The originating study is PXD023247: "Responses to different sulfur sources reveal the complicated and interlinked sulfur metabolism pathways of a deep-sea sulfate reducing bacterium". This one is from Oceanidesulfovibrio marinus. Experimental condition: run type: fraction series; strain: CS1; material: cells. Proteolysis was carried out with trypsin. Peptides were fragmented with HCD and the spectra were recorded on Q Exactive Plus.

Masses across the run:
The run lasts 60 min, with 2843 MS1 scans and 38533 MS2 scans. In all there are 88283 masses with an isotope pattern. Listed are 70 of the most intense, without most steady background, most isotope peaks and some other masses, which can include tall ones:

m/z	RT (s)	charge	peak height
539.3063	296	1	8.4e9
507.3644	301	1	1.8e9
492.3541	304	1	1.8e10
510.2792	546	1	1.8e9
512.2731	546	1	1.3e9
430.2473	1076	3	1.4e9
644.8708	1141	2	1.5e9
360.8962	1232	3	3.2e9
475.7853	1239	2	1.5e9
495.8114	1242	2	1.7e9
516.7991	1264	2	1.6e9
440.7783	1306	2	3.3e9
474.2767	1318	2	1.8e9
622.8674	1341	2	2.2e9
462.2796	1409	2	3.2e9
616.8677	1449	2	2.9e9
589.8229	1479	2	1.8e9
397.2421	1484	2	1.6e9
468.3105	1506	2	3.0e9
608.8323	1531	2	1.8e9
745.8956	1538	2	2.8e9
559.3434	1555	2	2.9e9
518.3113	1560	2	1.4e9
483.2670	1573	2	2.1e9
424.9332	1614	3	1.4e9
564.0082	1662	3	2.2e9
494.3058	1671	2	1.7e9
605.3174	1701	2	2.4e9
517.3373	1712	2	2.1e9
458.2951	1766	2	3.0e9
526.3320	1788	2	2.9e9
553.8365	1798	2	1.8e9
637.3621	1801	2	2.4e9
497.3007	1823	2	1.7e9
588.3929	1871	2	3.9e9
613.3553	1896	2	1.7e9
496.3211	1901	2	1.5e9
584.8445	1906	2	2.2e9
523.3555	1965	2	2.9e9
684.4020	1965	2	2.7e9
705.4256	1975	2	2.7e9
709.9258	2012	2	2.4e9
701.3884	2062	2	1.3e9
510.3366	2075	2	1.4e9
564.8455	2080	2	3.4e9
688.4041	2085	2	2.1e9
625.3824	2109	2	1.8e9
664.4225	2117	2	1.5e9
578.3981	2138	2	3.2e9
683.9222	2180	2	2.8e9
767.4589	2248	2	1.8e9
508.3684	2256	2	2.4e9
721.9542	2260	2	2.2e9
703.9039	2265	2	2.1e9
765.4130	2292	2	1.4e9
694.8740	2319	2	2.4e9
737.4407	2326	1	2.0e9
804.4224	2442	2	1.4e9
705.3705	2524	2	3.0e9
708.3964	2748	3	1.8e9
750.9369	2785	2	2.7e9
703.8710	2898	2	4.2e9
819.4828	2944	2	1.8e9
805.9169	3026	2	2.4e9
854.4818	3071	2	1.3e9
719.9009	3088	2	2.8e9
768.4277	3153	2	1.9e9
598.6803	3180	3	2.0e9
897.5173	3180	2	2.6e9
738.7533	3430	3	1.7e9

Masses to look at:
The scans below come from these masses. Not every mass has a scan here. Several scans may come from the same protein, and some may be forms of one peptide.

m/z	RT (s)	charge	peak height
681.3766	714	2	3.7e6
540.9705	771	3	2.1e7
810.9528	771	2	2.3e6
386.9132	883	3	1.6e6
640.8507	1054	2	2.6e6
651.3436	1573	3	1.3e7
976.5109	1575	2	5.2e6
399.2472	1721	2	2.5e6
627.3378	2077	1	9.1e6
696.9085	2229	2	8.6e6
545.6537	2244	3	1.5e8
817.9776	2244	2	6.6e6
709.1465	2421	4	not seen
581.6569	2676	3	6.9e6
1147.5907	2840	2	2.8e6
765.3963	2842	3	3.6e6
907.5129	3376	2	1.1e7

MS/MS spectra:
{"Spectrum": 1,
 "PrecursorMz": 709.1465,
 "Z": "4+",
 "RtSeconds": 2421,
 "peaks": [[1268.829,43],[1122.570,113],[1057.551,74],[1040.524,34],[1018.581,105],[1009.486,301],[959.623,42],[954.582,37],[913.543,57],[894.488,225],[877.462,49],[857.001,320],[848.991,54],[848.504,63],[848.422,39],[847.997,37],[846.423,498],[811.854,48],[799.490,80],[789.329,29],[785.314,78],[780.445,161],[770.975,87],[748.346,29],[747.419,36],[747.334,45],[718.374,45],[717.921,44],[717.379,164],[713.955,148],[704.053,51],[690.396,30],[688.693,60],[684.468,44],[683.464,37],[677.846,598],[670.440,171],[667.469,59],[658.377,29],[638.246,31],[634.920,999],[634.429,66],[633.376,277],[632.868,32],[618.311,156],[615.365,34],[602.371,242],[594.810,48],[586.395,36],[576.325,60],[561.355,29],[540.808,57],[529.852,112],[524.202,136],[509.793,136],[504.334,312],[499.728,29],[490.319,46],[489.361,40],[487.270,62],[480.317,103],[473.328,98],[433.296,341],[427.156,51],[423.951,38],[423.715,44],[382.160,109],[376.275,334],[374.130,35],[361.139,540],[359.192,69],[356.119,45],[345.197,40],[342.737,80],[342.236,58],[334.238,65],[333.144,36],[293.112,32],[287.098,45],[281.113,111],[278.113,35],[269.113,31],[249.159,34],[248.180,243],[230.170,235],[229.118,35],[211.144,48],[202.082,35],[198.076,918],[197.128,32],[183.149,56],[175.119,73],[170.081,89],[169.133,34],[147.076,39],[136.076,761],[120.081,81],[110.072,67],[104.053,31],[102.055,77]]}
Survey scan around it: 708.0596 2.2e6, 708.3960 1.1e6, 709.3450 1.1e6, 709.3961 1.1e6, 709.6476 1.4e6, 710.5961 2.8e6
Peak assignments:
ion	m/z
y7^2	634.920
Imm-Y	136.076
b5	846.423
y1	376.275
b6	1009.486
y3	602.371
whole tag	230.170
y8^2	670.440
b4	717.379
b3	618.311
y9^2	713.955
b7	1122.570
y5^2	529.852
y4^2	480.317
y10^2	770.975
y11^2	799.490
Imm-E	102.055
y12-NH3^2 isotope	848.504
b2	487.270
internal-PIVK[TMT6plex]	667.469
y7	1268.829
y4	959.623
y12-NH3^2	847.997
y6^2	586.395
Imm-M	104.053
Leading candidate: [TMT6plex]-EQMVEYLNGNSAPIVK[TMT6plex]PEK[TMT6plex] 99%
Protein: C-type cytochrome (E8L03_10435, A0ABX6NFC9)

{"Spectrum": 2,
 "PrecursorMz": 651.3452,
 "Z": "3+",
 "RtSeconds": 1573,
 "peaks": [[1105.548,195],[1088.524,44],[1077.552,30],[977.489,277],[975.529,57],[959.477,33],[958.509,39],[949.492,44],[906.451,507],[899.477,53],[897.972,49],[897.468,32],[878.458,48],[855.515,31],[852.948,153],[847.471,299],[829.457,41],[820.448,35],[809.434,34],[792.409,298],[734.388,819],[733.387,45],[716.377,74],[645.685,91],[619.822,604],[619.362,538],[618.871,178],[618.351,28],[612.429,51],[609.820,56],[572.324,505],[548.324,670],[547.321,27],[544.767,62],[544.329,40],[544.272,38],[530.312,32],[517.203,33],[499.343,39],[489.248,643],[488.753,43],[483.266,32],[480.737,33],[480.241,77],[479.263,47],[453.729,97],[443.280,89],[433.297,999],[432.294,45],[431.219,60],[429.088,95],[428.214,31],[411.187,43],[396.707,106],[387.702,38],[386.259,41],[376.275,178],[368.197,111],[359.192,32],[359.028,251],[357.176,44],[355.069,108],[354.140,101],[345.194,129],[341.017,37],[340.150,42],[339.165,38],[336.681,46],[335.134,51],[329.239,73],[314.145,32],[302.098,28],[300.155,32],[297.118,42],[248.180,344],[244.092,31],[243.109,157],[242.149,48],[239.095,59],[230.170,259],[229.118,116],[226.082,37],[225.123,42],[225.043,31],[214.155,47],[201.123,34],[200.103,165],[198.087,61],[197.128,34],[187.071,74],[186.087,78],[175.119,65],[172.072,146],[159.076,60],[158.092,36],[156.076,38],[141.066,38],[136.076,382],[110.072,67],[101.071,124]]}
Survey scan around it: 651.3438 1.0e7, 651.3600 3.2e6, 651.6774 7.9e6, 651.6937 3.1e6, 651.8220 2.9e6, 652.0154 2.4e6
Peak assignments:
ion	m/z
y2	433.297
y5	734.388
y3	548.324
y4	619.362
b6	906.451
b3	572.324
Imm-Y	136.076
y6	847.471
b5	792.409
b7	977.489
whole tag	230.170
b8	1105.548
y1	376.275
internal-AQ	200.103
internal-GNA	243.109
internal-GN	172.072
Imm-Q	101.071
internal-LD	229.118
b2	443.280
internal-NA	186.087
internal-DA	187.071
y5-H2O	716.377
b1	329.239
internal-DA-CO	159.076
y7	975.529
internal-YGN	335.134
internal-QL	242.149
a6	878.458
internal-QL-CO	214.155
y7-H2O^2	479.263
b8-NH3	1088.524
a7	949.492
internal-QLD	357.176
y6-H2O	829.457
a3	544.329
y7-NH3	958.509
internal-NE-H2O	226.082
internal-NA-CO	158.092
internal-LD-CO	201.123
b7-H2O	959.477
y3-H2O	530.312
internal-LDA	300.155
internal-NAQ	314.145
internal-NE	244.092
internal-AQLD	428.214
a8	1077.552
internal-DAD	302.098
Leading candidate: [TMT6plex]-VNEYGNAQLDADGK[TMT6plex] 99%
Protein: Class II fructose-bisphosphate aldolase (E8L03_19360, A0ABX6NJV8)

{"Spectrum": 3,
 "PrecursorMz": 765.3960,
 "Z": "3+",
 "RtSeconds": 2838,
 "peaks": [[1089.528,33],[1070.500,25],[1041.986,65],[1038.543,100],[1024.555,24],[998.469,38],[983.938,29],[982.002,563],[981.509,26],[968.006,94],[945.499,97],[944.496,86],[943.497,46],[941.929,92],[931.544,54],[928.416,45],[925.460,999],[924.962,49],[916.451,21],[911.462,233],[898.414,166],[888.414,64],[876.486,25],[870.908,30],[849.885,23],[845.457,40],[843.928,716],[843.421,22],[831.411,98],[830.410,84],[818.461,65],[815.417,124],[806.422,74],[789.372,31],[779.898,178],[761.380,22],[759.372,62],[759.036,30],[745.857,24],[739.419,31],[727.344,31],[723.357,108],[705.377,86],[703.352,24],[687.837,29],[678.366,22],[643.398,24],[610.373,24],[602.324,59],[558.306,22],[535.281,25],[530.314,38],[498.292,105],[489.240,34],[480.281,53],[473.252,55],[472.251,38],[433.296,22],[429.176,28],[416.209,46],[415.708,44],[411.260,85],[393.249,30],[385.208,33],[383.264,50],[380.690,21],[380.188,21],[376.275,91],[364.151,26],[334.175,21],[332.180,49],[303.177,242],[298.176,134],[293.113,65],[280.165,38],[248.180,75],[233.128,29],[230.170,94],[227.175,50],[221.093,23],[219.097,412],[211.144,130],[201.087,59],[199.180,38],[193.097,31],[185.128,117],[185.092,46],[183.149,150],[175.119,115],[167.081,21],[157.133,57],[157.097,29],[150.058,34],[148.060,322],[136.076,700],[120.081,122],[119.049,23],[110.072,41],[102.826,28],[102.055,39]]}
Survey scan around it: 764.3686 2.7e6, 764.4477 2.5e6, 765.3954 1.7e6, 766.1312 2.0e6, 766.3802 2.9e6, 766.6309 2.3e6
Peak assignments:
ion	m/z
b15^2	925.460
b14^2	843.928
Imm-Y	136.076
b16^2	982.002
y2	219.097
y1	148.060
b12^2	779.898
b13^2	815.417
internal-AL	185.128
b11^2	723.357
b17^2	1038.543
whole tag	230.170
y2-H2O	201.087
internal-AL-CO	157.133
internal-LL	227.175
y3	332.180
b6	845.457
Imm-E	102.055
internal-LL-CO	199.180
b3	530.314
internal-EALA	385.208
b8	1089.528
internal-GY-CO	193.097
b10^2	687.837
b4	643.398
internal-GY	221.093
b15-H2O^2	916.451
internal-GYL	334.175
Leading candidate: [TMT6plex]-TQALSDEDREALAGYLLAE 99%
Protein: C-type cytochrome (E8L03_10435, A0ABX6NFC9)

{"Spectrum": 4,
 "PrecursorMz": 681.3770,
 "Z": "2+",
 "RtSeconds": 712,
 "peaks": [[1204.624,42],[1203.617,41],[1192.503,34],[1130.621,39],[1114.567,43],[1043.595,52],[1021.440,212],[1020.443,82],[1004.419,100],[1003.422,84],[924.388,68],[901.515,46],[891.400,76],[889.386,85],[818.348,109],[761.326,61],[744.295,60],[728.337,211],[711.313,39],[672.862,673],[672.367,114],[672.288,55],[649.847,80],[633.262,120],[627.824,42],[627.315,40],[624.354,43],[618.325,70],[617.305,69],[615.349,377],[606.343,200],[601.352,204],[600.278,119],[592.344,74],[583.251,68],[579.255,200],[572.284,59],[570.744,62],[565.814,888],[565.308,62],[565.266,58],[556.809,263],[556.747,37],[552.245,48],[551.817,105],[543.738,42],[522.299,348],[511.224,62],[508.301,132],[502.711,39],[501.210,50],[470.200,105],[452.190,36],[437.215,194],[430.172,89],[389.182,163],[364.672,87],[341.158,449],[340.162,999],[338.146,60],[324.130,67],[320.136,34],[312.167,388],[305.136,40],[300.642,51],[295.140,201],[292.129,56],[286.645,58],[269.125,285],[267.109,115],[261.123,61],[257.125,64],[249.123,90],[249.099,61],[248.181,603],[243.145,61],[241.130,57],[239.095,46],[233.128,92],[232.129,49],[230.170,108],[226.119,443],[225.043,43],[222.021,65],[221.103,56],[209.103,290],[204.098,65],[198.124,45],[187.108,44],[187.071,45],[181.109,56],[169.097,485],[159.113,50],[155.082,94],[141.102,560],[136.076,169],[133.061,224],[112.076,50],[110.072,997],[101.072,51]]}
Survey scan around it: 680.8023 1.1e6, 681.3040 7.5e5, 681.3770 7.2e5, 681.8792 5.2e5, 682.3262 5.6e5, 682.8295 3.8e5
Peak assignments: nothing assigned
Leading candidate: none found

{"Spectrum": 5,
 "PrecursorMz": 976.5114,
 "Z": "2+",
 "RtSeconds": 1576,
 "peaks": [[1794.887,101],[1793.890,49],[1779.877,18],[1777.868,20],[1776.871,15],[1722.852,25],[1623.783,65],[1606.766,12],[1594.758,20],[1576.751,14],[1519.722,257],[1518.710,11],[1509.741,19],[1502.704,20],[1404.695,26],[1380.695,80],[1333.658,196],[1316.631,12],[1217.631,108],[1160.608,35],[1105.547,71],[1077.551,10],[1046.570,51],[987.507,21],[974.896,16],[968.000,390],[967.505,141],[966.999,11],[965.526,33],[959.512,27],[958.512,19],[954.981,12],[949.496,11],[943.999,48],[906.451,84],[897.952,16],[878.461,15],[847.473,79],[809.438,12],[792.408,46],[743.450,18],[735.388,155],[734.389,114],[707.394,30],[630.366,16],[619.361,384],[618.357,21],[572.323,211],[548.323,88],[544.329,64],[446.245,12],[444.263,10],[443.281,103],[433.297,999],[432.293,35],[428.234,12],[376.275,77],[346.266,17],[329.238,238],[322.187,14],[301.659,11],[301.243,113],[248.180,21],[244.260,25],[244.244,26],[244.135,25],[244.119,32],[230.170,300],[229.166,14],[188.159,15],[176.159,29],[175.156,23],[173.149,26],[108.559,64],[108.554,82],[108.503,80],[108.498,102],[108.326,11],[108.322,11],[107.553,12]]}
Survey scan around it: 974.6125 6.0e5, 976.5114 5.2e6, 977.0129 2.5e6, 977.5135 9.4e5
The same neutral mass as scan 2, in a different charge state and at about the same time. Shared peaks include that scan's b6, b8, y1, y2, y3, y4, y5 and y6.
Peak assignments:
ion	m/z
y2	433.297
parent-NH3^2	968.000
y4	619.361
whole tag	230.170
b12	1519.722
b1	329.238
b3	572.323
b10	1333.658
b4	735.388
parent-H2O^2	967.505
y5	734.389
a1	301.243
y10	1217.631
b2	443.281
y3	548.323
b6	906.451
y11	1380.695
y6	847.473
y1	376.275
b8	1105.547
y13	1623.783
a3	544.329
y8	1046.570
b5	792.408
y9	1160.608
a4	707.394
b11	1404.695
b12-NH3	1502.704
y12	1509.741
y7-NH3	958.512
a6	878.461
b13	1576.751
y13-NH3	1606.766
b10-NH3	1316.631
a8	1077.551
Leading candidate: [TMT6plex]-VNEYGNAQLDADGK[TMT6plex] 99%
Protein: Class II fructose-bisphosphate aldolase (E8L03_19360, A0ABX6NJV8)

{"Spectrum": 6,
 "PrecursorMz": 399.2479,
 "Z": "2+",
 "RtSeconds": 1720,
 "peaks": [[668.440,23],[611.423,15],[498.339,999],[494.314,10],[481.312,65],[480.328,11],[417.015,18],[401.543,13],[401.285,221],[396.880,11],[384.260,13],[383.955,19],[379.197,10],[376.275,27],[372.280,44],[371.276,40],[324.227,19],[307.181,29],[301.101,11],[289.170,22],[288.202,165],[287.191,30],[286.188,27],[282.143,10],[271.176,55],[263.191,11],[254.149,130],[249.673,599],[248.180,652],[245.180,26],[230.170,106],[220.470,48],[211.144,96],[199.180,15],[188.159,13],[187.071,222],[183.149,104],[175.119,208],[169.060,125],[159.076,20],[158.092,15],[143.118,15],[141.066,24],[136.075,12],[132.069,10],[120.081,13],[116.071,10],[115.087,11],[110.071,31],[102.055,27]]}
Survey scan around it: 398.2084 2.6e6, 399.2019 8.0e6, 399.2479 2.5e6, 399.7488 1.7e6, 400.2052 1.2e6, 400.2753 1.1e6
Peak assignments: nothing assigned
Leading candidate: no peptide assigned

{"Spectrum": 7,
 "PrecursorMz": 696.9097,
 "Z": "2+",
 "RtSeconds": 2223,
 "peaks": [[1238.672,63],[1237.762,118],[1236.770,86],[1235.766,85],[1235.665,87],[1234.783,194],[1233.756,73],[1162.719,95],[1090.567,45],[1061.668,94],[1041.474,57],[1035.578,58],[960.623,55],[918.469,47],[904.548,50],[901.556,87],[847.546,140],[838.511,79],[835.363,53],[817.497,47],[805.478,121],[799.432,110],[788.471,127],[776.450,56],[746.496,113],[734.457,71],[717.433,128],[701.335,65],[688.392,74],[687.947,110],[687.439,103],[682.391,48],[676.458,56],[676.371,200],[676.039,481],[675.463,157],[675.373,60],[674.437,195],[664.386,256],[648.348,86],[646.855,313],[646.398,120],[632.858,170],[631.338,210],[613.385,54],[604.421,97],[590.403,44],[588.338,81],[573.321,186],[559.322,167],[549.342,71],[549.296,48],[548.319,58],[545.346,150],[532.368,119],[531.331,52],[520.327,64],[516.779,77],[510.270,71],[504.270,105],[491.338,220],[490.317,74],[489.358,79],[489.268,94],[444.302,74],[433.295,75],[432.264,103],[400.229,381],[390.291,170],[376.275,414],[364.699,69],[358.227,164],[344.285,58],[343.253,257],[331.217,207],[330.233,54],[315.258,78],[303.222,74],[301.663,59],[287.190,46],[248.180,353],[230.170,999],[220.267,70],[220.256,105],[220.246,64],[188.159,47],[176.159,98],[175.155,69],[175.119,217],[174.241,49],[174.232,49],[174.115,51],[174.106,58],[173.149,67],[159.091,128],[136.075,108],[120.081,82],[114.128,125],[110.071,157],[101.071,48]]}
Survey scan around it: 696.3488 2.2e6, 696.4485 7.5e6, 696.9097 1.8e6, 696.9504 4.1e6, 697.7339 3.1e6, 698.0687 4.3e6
Peak assignments:
ion	m/z
whole tag	230.170
y1	376.275
b1	358.227
Imm-W	159.091
y5	805.478
y3	532.368
b2	489.268
b3	588.338
parent-NH3^2	688.392
b4	675.373
y7	1035.578
a1	330.233
y6	904.548
Imm-Q	101.071
b6	918.469
Leading candidate: [TMT6plex]-QMVSWGVK[TMT6plex] 90%
Protein: Class II fructose-bisphosphate aldolase (E8L03_19360, A0ABX6NJV8)

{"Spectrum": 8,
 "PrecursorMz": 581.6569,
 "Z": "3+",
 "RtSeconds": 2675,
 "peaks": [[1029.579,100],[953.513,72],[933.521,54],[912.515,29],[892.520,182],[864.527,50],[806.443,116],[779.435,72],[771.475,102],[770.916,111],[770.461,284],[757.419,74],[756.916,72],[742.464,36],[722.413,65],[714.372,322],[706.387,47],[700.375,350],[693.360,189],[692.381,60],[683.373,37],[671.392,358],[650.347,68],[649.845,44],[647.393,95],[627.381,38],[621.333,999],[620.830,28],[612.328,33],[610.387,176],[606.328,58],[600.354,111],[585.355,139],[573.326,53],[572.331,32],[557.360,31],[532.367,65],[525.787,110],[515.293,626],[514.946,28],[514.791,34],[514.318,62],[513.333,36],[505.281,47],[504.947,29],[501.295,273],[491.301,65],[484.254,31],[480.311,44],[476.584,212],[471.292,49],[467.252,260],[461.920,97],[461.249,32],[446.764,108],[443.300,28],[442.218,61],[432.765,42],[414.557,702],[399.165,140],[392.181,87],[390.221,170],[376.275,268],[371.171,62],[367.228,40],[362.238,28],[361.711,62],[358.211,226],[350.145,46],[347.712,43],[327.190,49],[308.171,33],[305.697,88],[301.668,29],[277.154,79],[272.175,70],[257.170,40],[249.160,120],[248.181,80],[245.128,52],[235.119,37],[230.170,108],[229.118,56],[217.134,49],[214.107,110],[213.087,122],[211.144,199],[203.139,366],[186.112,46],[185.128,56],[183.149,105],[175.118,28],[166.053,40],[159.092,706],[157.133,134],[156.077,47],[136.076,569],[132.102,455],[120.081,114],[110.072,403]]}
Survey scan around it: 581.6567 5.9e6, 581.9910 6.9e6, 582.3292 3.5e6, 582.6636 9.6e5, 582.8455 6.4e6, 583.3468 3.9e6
Peak assignments:
ion	m/z
b10^2	621.333
Imm-W	159.092
b8^2	515.293
y1	132.102
Imm-H	110.072
y2	203.139
b7	892.520
b6^2	390.221
internal-PDW	399.165
b4	585.355
b12^2	770.916
b7^2	446.764
whole tag	230.170
b8	1029.579
b6	779.435
b5	722.413
b5^2	361.711
b3	514.318
y2-H2O	185.128
a7	864.527
internal-HPD	350.145
internal-HGI	308.171
b10-H2O^2	612.328
a4	557.360
Leading candidate: [TMT6plex]-GLNAHGIHPDWIAL 99%
Protein: Class II fructose-bisphosphate aldolase (E8L03_19360, A0ABX6NJV8)

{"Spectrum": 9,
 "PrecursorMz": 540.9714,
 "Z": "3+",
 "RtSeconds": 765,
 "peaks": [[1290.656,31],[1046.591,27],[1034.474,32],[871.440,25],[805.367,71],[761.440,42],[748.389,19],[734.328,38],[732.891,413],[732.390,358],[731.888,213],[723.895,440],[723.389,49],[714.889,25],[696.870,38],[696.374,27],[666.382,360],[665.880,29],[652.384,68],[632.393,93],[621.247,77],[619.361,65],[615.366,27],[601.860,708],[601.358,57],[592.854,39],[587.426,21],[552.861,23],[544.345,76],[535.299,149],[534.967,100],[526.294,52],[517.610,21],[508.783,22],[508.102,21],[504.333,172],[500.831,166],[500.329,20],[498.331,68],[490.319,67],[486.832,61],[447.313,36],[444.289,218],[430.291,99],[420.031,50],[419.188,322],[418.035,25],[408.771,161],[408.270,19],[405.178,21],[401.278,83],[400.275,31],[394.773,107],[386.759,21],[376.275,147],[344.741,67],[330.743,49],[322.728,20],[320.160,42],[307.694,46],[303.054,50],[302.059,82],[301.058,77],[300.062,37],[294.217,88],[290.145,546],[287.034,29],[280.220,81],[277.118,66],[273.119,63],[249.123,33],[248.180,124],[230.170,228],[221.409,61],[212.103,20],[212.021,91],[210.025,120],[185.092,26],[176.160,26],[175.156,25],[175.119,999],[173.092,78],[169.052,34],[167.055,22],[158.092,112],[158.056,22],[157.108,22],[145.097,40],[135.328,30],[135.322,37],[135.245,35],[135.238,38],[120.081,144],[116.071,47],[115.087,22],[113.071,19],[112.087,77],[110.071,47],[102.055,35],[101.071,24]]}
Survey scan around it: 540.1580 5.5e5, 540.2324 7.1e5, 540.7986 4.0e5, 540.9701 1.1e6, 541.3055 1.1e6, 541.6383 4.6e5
Peak assignments:
ion	m/z
y1	175.119
b7^2	601.860
y2	290.145
b9^2	723.895
b8^2	666.382
y3	419.188
whole tag	230.170
b4^2	444.289
b5^2	500.831
b3^2	408.771
parent-NH3^3	535.299
y1-NH3	158.092
parent-H2O^3	534.967
b1^2	294.217
Imm-R-NH3	112.087
y5	621.247
b6^2	544.345
y7	805.367
b2^2	344.741
y2-NH3	273.119
b7-H2O^2	592.854
y6	734.328
Imm-E	102.055
y9	1034.474
b9-H2O^2	714.889
Imm-Q	101.071
y1-H2O	157.108
b1	587.426
Leading candidate: [TMT6plex]-K[TMT6plex]TQALSDEDR 99%
Protein: C-type cytochrome (E8L03_10435, A0ABX6NFC9)

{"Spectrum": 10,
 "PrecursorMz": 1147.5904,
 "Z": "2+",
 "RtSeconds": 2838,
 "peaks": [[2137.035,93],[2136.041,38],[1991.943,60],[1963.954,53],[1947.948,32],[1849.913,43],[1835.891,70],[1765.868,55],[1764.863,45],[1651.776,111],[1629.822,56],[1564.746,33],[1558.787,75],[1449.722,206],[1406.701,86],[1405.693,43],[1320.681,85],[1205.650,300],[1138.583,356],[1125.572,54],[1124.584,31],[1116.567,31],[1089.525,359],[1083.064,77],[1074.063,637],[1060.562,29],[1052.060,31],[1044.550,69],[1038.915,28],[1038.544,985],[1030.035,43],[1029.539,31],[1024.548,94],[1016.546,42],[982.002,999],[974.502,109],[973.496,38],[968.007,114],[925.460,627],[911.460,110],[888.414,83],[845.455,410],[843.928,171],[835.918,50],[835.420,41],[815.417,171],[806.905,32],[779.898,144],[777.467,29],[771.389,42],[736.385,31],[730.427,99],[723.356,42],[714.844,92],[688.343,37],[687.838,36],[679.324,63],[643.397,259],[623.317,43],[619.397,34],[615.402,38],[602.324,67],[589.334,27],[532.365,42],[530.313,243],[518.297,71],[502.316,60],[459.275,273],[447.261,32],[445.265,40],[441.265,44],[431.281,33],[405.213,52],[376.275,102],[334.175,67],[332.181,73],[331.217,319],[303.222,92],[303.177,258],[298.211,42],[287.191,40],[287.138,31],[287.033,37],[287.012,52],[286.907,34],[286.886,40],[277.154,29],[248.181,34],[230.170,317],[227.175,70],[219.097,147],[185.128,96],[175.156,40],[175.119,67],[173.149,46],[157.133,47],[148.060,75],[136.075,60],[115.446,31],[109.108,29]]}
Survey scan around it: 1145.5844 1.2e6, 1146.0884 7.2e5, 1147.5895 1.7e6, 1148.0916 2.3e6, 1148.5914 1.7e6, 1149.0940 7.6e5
The same neutral mass as scan 3, in a different charge state and at about the same time. Shared peaks include that scan's b13^2, b14^2, b15^2, b16^2, b17^2, y1, y2 and y3.
Peak assignments:
ion	m/z
b16^2	982.002
b17^2	1038.544
b18^2	1074.063
b15^2	925.460
b6	845.455
b8	1089.525
parent-H2O^2	1138.583
b1	331.217
whole tag	230.170
y11	1205.650
b2	459.275
b4	643.397
b3	530.313
y13	1449.722
b13^2	815.417
b14^2	843.928
y2	219.097
b12^2	779.898
y15	1651.776
b7	974.502
b5	730.427
internal-AL	185.128
a1	303.222
b11-NH3^2	714.844
y12	1320.681
b12	1558.787
y1	148.060
y3	332.181
y17	1835.891
internal-LL	227.175
internal-GYL	334.175
b10-NH3^2	679.324
Imm-Y	136.075
a3	502.316
b13	1629.822
y16 isotope	1765.868
y18	1963.954
internal-LAGY	405.213
b14-NH3^2 isotope	835.918
internal-AL-CO	157.133
y16	1764.863
b2-H2O	441.265
b17-NH3^2	1030.035
b9^2	623.317
b15	1849.913
b12-NH3^2	771.389
b11^2	723.356
internal-LLA	298.211
b14-NH3^2	835.420
y4	445.265
b16-NH3^2	973.496
a4	615.402
b10^2 isotope	688.343
b10^2	687.838
a2	431.281
y14	1564.746
b13-NH3^2	806.905
internal-GYLL	447.261
b17-H2O^2	1029.539
y7	736.385
internal-YL	277.154
Leading candidate: [TMT6plex]-TQALSDEDREALAGYLLAE 99%
Protein: C-type cytochrome (E8L03_10435, A0ABX6NFC9)

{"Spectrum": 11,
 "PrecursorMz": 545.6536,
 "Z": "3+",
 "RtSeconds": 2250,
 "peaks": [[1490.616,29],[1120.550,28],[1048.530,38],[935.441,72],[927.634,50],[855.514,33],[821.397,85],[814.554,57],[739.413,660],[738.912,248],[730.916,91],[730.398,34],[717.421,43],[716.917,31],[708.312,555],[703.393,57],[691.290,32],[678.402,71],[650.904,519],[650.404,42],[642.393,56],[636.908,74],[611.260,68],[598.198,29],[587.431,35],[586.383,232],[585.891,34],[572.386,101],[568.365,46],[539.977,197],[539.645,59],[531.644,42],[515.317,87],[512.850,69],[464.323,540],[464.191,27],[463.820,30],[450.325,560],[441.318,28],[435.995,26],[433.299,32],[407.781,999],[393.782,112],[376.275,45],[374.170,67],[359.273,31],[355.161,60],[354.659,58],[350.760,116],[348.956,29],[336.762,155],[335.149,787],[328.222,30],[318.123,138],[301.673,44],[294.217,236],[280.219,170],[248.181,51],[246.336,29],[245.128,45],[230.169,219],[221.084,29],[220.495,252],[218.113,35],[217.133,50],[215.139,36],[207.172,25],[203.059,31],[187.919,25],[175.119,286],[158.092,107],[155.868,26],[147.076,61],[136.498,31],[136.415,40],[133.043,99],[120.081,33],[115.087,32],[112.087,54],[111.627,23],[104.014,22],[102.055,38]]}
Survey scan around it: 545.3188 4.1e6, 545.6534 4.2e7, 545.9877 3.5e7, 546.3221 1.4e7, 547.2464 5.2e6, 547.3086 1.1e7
Peak assignments:
ion	m/z
b3^2	407.781
y2	335.149
y5	708.312
b4^2	464.323
b7^2	650.904
y1	175.119
b1^2	294.217
b6^2	586.383
whole tag	230.169
parent-NH3^3	539.977
y2-NH3	318.123
b2^2	350.760
y1-NH3	158.092
Imm-C(cam)	133.043
b8^2	730.916
y6	821.397
y7	935.441
b5^2	512.850
y4	611.260
internal-PFE	374.170
parent-H2O^3	539.645
y5^2	354.659
b3	814.554
b7-NH3^2	642.393
Imm-R-NH3	112.087
b4	927.634
internal-PF-CO	217.133
internal-PF	245.128
Imm-E	102.055
y8	1048.530
b1	587.431
Imm-F	120.081
y5-NH3	691.290
y3	464.191
Leading candidate: [TMT6plex]-K[TMT6plex]LNLPFEC[Carbamidomethyl]R 99%
Protein: Class II fructose-bisphosphate aldolase (E8L03_19360, A0ABX6NJV8)

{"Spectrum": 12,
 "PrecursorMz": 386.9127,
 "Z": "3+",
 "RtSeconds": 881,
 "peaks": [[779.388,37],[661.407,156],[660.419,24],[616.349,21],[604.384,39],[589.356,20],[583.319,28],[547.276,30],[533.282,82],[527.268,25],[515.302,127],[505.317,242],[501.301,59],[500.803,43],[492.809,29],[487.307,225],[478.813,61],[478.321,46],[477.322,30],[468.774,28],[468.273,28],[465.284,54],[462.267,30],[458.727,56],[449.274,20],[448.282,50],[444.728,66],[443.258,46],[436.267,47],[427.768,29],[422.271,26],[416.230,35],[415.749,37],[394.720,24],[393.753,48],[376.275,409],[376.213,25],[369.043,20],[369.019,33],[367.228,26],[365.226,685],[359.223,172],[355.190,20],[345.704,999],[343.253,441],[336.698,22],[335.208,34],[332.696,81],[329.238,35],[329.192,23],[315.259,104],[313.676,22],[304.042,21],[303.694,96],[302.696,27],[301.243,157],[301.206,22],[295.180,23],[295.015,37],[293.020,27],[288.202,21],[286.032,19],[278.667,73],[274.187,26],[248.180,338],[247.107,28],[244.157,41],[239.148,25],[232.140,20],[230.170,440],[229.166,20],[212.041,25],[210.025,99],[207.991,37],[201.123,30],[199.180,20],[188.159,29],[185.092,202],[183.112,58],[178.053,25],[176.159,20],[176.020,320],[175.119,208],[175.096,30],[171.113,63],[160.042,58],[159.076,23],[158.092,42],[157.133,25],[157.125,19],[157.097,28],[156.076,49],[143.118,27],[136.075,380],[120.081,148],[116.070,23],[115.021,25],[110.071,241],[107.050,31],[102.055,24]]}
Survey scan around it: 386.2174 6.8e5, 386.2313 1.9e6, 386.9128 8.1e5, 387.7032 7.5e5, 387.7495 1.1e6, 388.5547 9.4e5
Peak assignments: nothing assigned
Leading candidate: unknown

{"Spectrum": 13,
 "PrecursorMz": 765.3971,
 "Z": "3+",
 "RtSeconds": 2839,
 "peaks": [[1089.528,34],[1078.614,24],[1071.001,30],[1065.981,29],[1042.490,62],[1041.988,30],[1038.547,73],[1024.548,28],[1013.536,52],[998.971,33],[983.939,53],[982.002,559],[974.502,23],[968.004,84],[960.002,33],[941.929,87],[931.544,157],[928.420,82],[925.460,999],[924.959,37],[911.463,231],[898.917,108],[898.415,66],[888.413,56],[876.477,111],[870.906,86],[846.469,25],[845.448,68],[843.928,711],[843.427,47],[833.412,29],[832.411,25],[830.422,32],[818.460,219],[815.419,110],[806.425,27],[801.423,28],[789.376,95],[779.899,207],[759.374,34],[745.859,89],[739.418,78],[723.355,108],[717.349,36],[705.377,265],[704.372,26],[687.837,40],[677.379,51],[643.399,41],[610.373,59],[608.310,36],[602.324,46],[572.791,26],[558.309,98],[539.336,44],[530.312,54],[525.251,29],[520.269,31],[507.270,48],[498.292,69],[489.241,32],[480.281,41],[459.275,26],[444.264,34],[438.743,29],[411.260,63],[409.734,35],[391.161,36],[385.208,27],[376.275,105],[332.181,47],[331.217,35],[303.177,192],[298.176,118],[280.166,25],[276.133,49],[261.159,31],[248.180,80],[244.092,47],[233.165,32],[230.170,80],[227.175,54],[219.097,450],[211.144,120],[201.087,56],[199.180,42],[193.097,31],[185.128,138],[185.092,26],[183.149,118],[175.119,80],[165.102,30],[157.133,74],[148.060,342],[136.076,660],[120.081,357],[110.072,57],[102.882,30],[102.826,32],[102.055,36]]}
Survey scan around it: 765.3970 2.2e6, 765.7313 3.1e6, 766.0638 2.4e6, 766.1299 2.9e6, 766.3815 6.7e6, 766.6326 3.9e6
Same neutral mass as scan 10, in a different charge state and at about the same time. Recurring here: scan 10's b13^2, b14^2, b15^2, b16^2, b17^2, y1, y2 and y3.
Peak assignments:
ion	m/z
b15^2	925.460
b14^2	843.928
Imm-Y	136.076
b16^2	982.002
y2	219.097
y1	148.060
b12^2	779.899
internal-AL	185.128
b13^2	815.419
b11^2	723.355
whole tag	230.170
internal-AL-CO	157.133
b17^2	1038.547
b6	845.448
y2-H2O	201.087
b3	530.312
internal-LL	227.175
y3	332.181
internal-LL-CO	199.180
b4	643.399
b10^2	687.837
Imm-E	102.055
b1	331.217
b8	1089.528
internal-EALA	385.208
b2	459.275
b7	974.502
Leading candidate: [TMT6plex]-TQALSDEDREALAGYLLAE 99%
Protein: C-type cytochrome (E8L03_10435, A0ABX6NFC9)

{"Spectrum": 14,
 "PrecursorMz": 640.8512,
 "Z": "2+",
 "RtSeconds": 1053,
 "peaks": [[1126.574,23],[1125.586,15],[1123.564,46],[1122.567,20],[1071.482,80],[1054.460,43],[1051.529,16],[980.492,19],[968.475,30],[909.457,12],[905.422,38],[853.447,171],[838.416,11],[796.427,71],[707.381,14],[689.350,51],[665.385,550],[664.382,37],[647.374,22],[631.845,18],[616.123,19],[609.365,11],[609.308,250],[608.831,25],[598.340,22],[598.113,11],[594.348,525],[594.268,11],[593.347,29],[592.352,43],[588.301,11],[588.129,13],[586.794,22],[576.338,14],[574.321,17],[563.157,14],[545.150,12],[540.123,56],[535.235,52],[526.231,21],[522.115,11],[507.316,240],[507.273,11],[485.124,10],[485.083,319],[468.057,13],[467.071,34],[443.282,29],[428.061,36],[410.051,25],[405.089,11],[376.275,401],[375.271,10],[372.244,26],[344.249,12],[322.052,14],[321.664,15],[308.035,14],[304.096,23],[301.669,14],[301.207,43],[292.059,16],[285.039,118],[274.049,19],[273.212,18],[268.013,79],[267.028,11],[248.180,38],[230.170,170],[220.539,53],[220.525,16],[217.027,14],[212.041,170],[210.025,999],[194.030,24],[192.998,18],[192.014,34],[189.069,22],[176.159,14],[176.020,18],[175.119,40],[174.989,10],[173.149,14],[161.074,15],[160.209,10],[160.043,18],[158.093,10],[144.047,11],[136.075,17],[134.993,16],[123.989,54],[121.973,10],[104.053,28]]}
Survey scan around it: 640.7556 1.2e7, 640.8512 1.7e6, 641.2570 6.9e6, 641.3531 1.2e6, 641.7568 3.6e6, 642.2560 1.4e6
Peak assignments:
ion	m/z
y1	376.275
whole tag	230.170
b5	689.350
b1	301.207
y3	592.352
b7	905.422
b3	443.282
Imm-M	104.053
b2	372.244
y7	980.492
parent-H2O^2	631.845
a1	273.212
b4	574.321
y4	707.381
y6	909.457
a2	344.249
y5	838.416
Leading candidate: [TMT6plex]-AAAMDTDK[TMT6plex] 90%
Protein: Class II fructose-bisphosphate aldolase (E8L03_19360, A0ABX6NJV8)

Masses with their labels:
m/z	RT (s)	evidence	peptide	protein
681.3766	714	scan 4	unknown	-
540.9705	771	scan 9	[TMT6plex]-K[TMT6plex]TQALSDEDR	C-type cytochrome (A0ABX6NFC9)
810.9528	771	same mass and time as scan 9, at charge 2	[TMT6plex]-K[TMT6plex]TQALSDEDR	C-type cytochrome (A0ABX6NFC9)
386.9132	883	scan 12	unknown	-
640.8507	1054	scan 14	[TMT6plex]-AAAMDTDK[TMT6plex]	Class II fructose-bisphosphate aldolase (A0ABX6NJV8)
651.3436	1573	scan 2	[TMT6plex]-VNEYGNAQLDADGK[TMT6plex]	Class II fructose-bisphosphate aldolase (A0ABX6NJV8)
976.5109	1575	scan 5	[TMT6plex]-VNEYGNAQLDADGK[TMT6plex]	Class II fructose-bisphosphate aldolase (A0ABX6NJV8)
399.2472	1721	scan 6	unknown	-
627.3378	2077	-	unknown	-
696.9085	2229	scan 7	[TMT6plex]-QMVSWGVK[TMT6plex]	Class II fructose-bisphosphate aldolase (A0ABX6NJV8)
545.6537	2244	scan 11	[TMT6plex]-K[TMT6plex]LNLPFEC[Carbamidomethyl]R	Class II fructose-bisphosphate aldolase (A0ABX6NJV8)
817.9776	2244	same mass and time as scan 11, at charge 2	[TMT6plex]-K[TMT6plex]LNLPFEC[Carbamidomethyl]R	Class II fructose-bisphosphate aldolase (A0ABX6NJV8)
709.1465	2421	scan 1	[TMT6plex]-EQMVEYLNGNSAPIVK[TMT6plex]PEK[TMT6plex]	C-type cytochrome (A0ABX6NFC9)
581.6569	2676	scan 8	[TMT6plex]-GLNAHGIHPDWIAL	Class II fructose-bisphosphate aldolase (A0ABX6NJV8)
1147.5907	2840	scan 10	[TMT6plex]-TQALSDEDREALAGYLLAE	C-type cytochrome (A0ABX6NFC9)
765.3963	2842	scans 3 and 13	[TMT6plex]-TQALSDEDREALAGYLLAE	C-type cytochrome (A0ABX6NFC9)
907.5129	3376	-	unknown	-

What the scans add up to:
- Scans 1, 3, 9, 10 and 13: 3 peptides of C-type cytochrome (E8L03_10435, A0ABX6NFC9). These scans cover residues 66-84 and 94-113 of its 113 residues.
- Scans 2, 5, 7, 8, 11 and 14: 5 peptides of Class II fructose-bisphosphate aldolase (E8L03_19360, A0ABX6NJV8). These scans cover residues 204-217, 283-304, 337-345 and 416-423 of its 431 residues.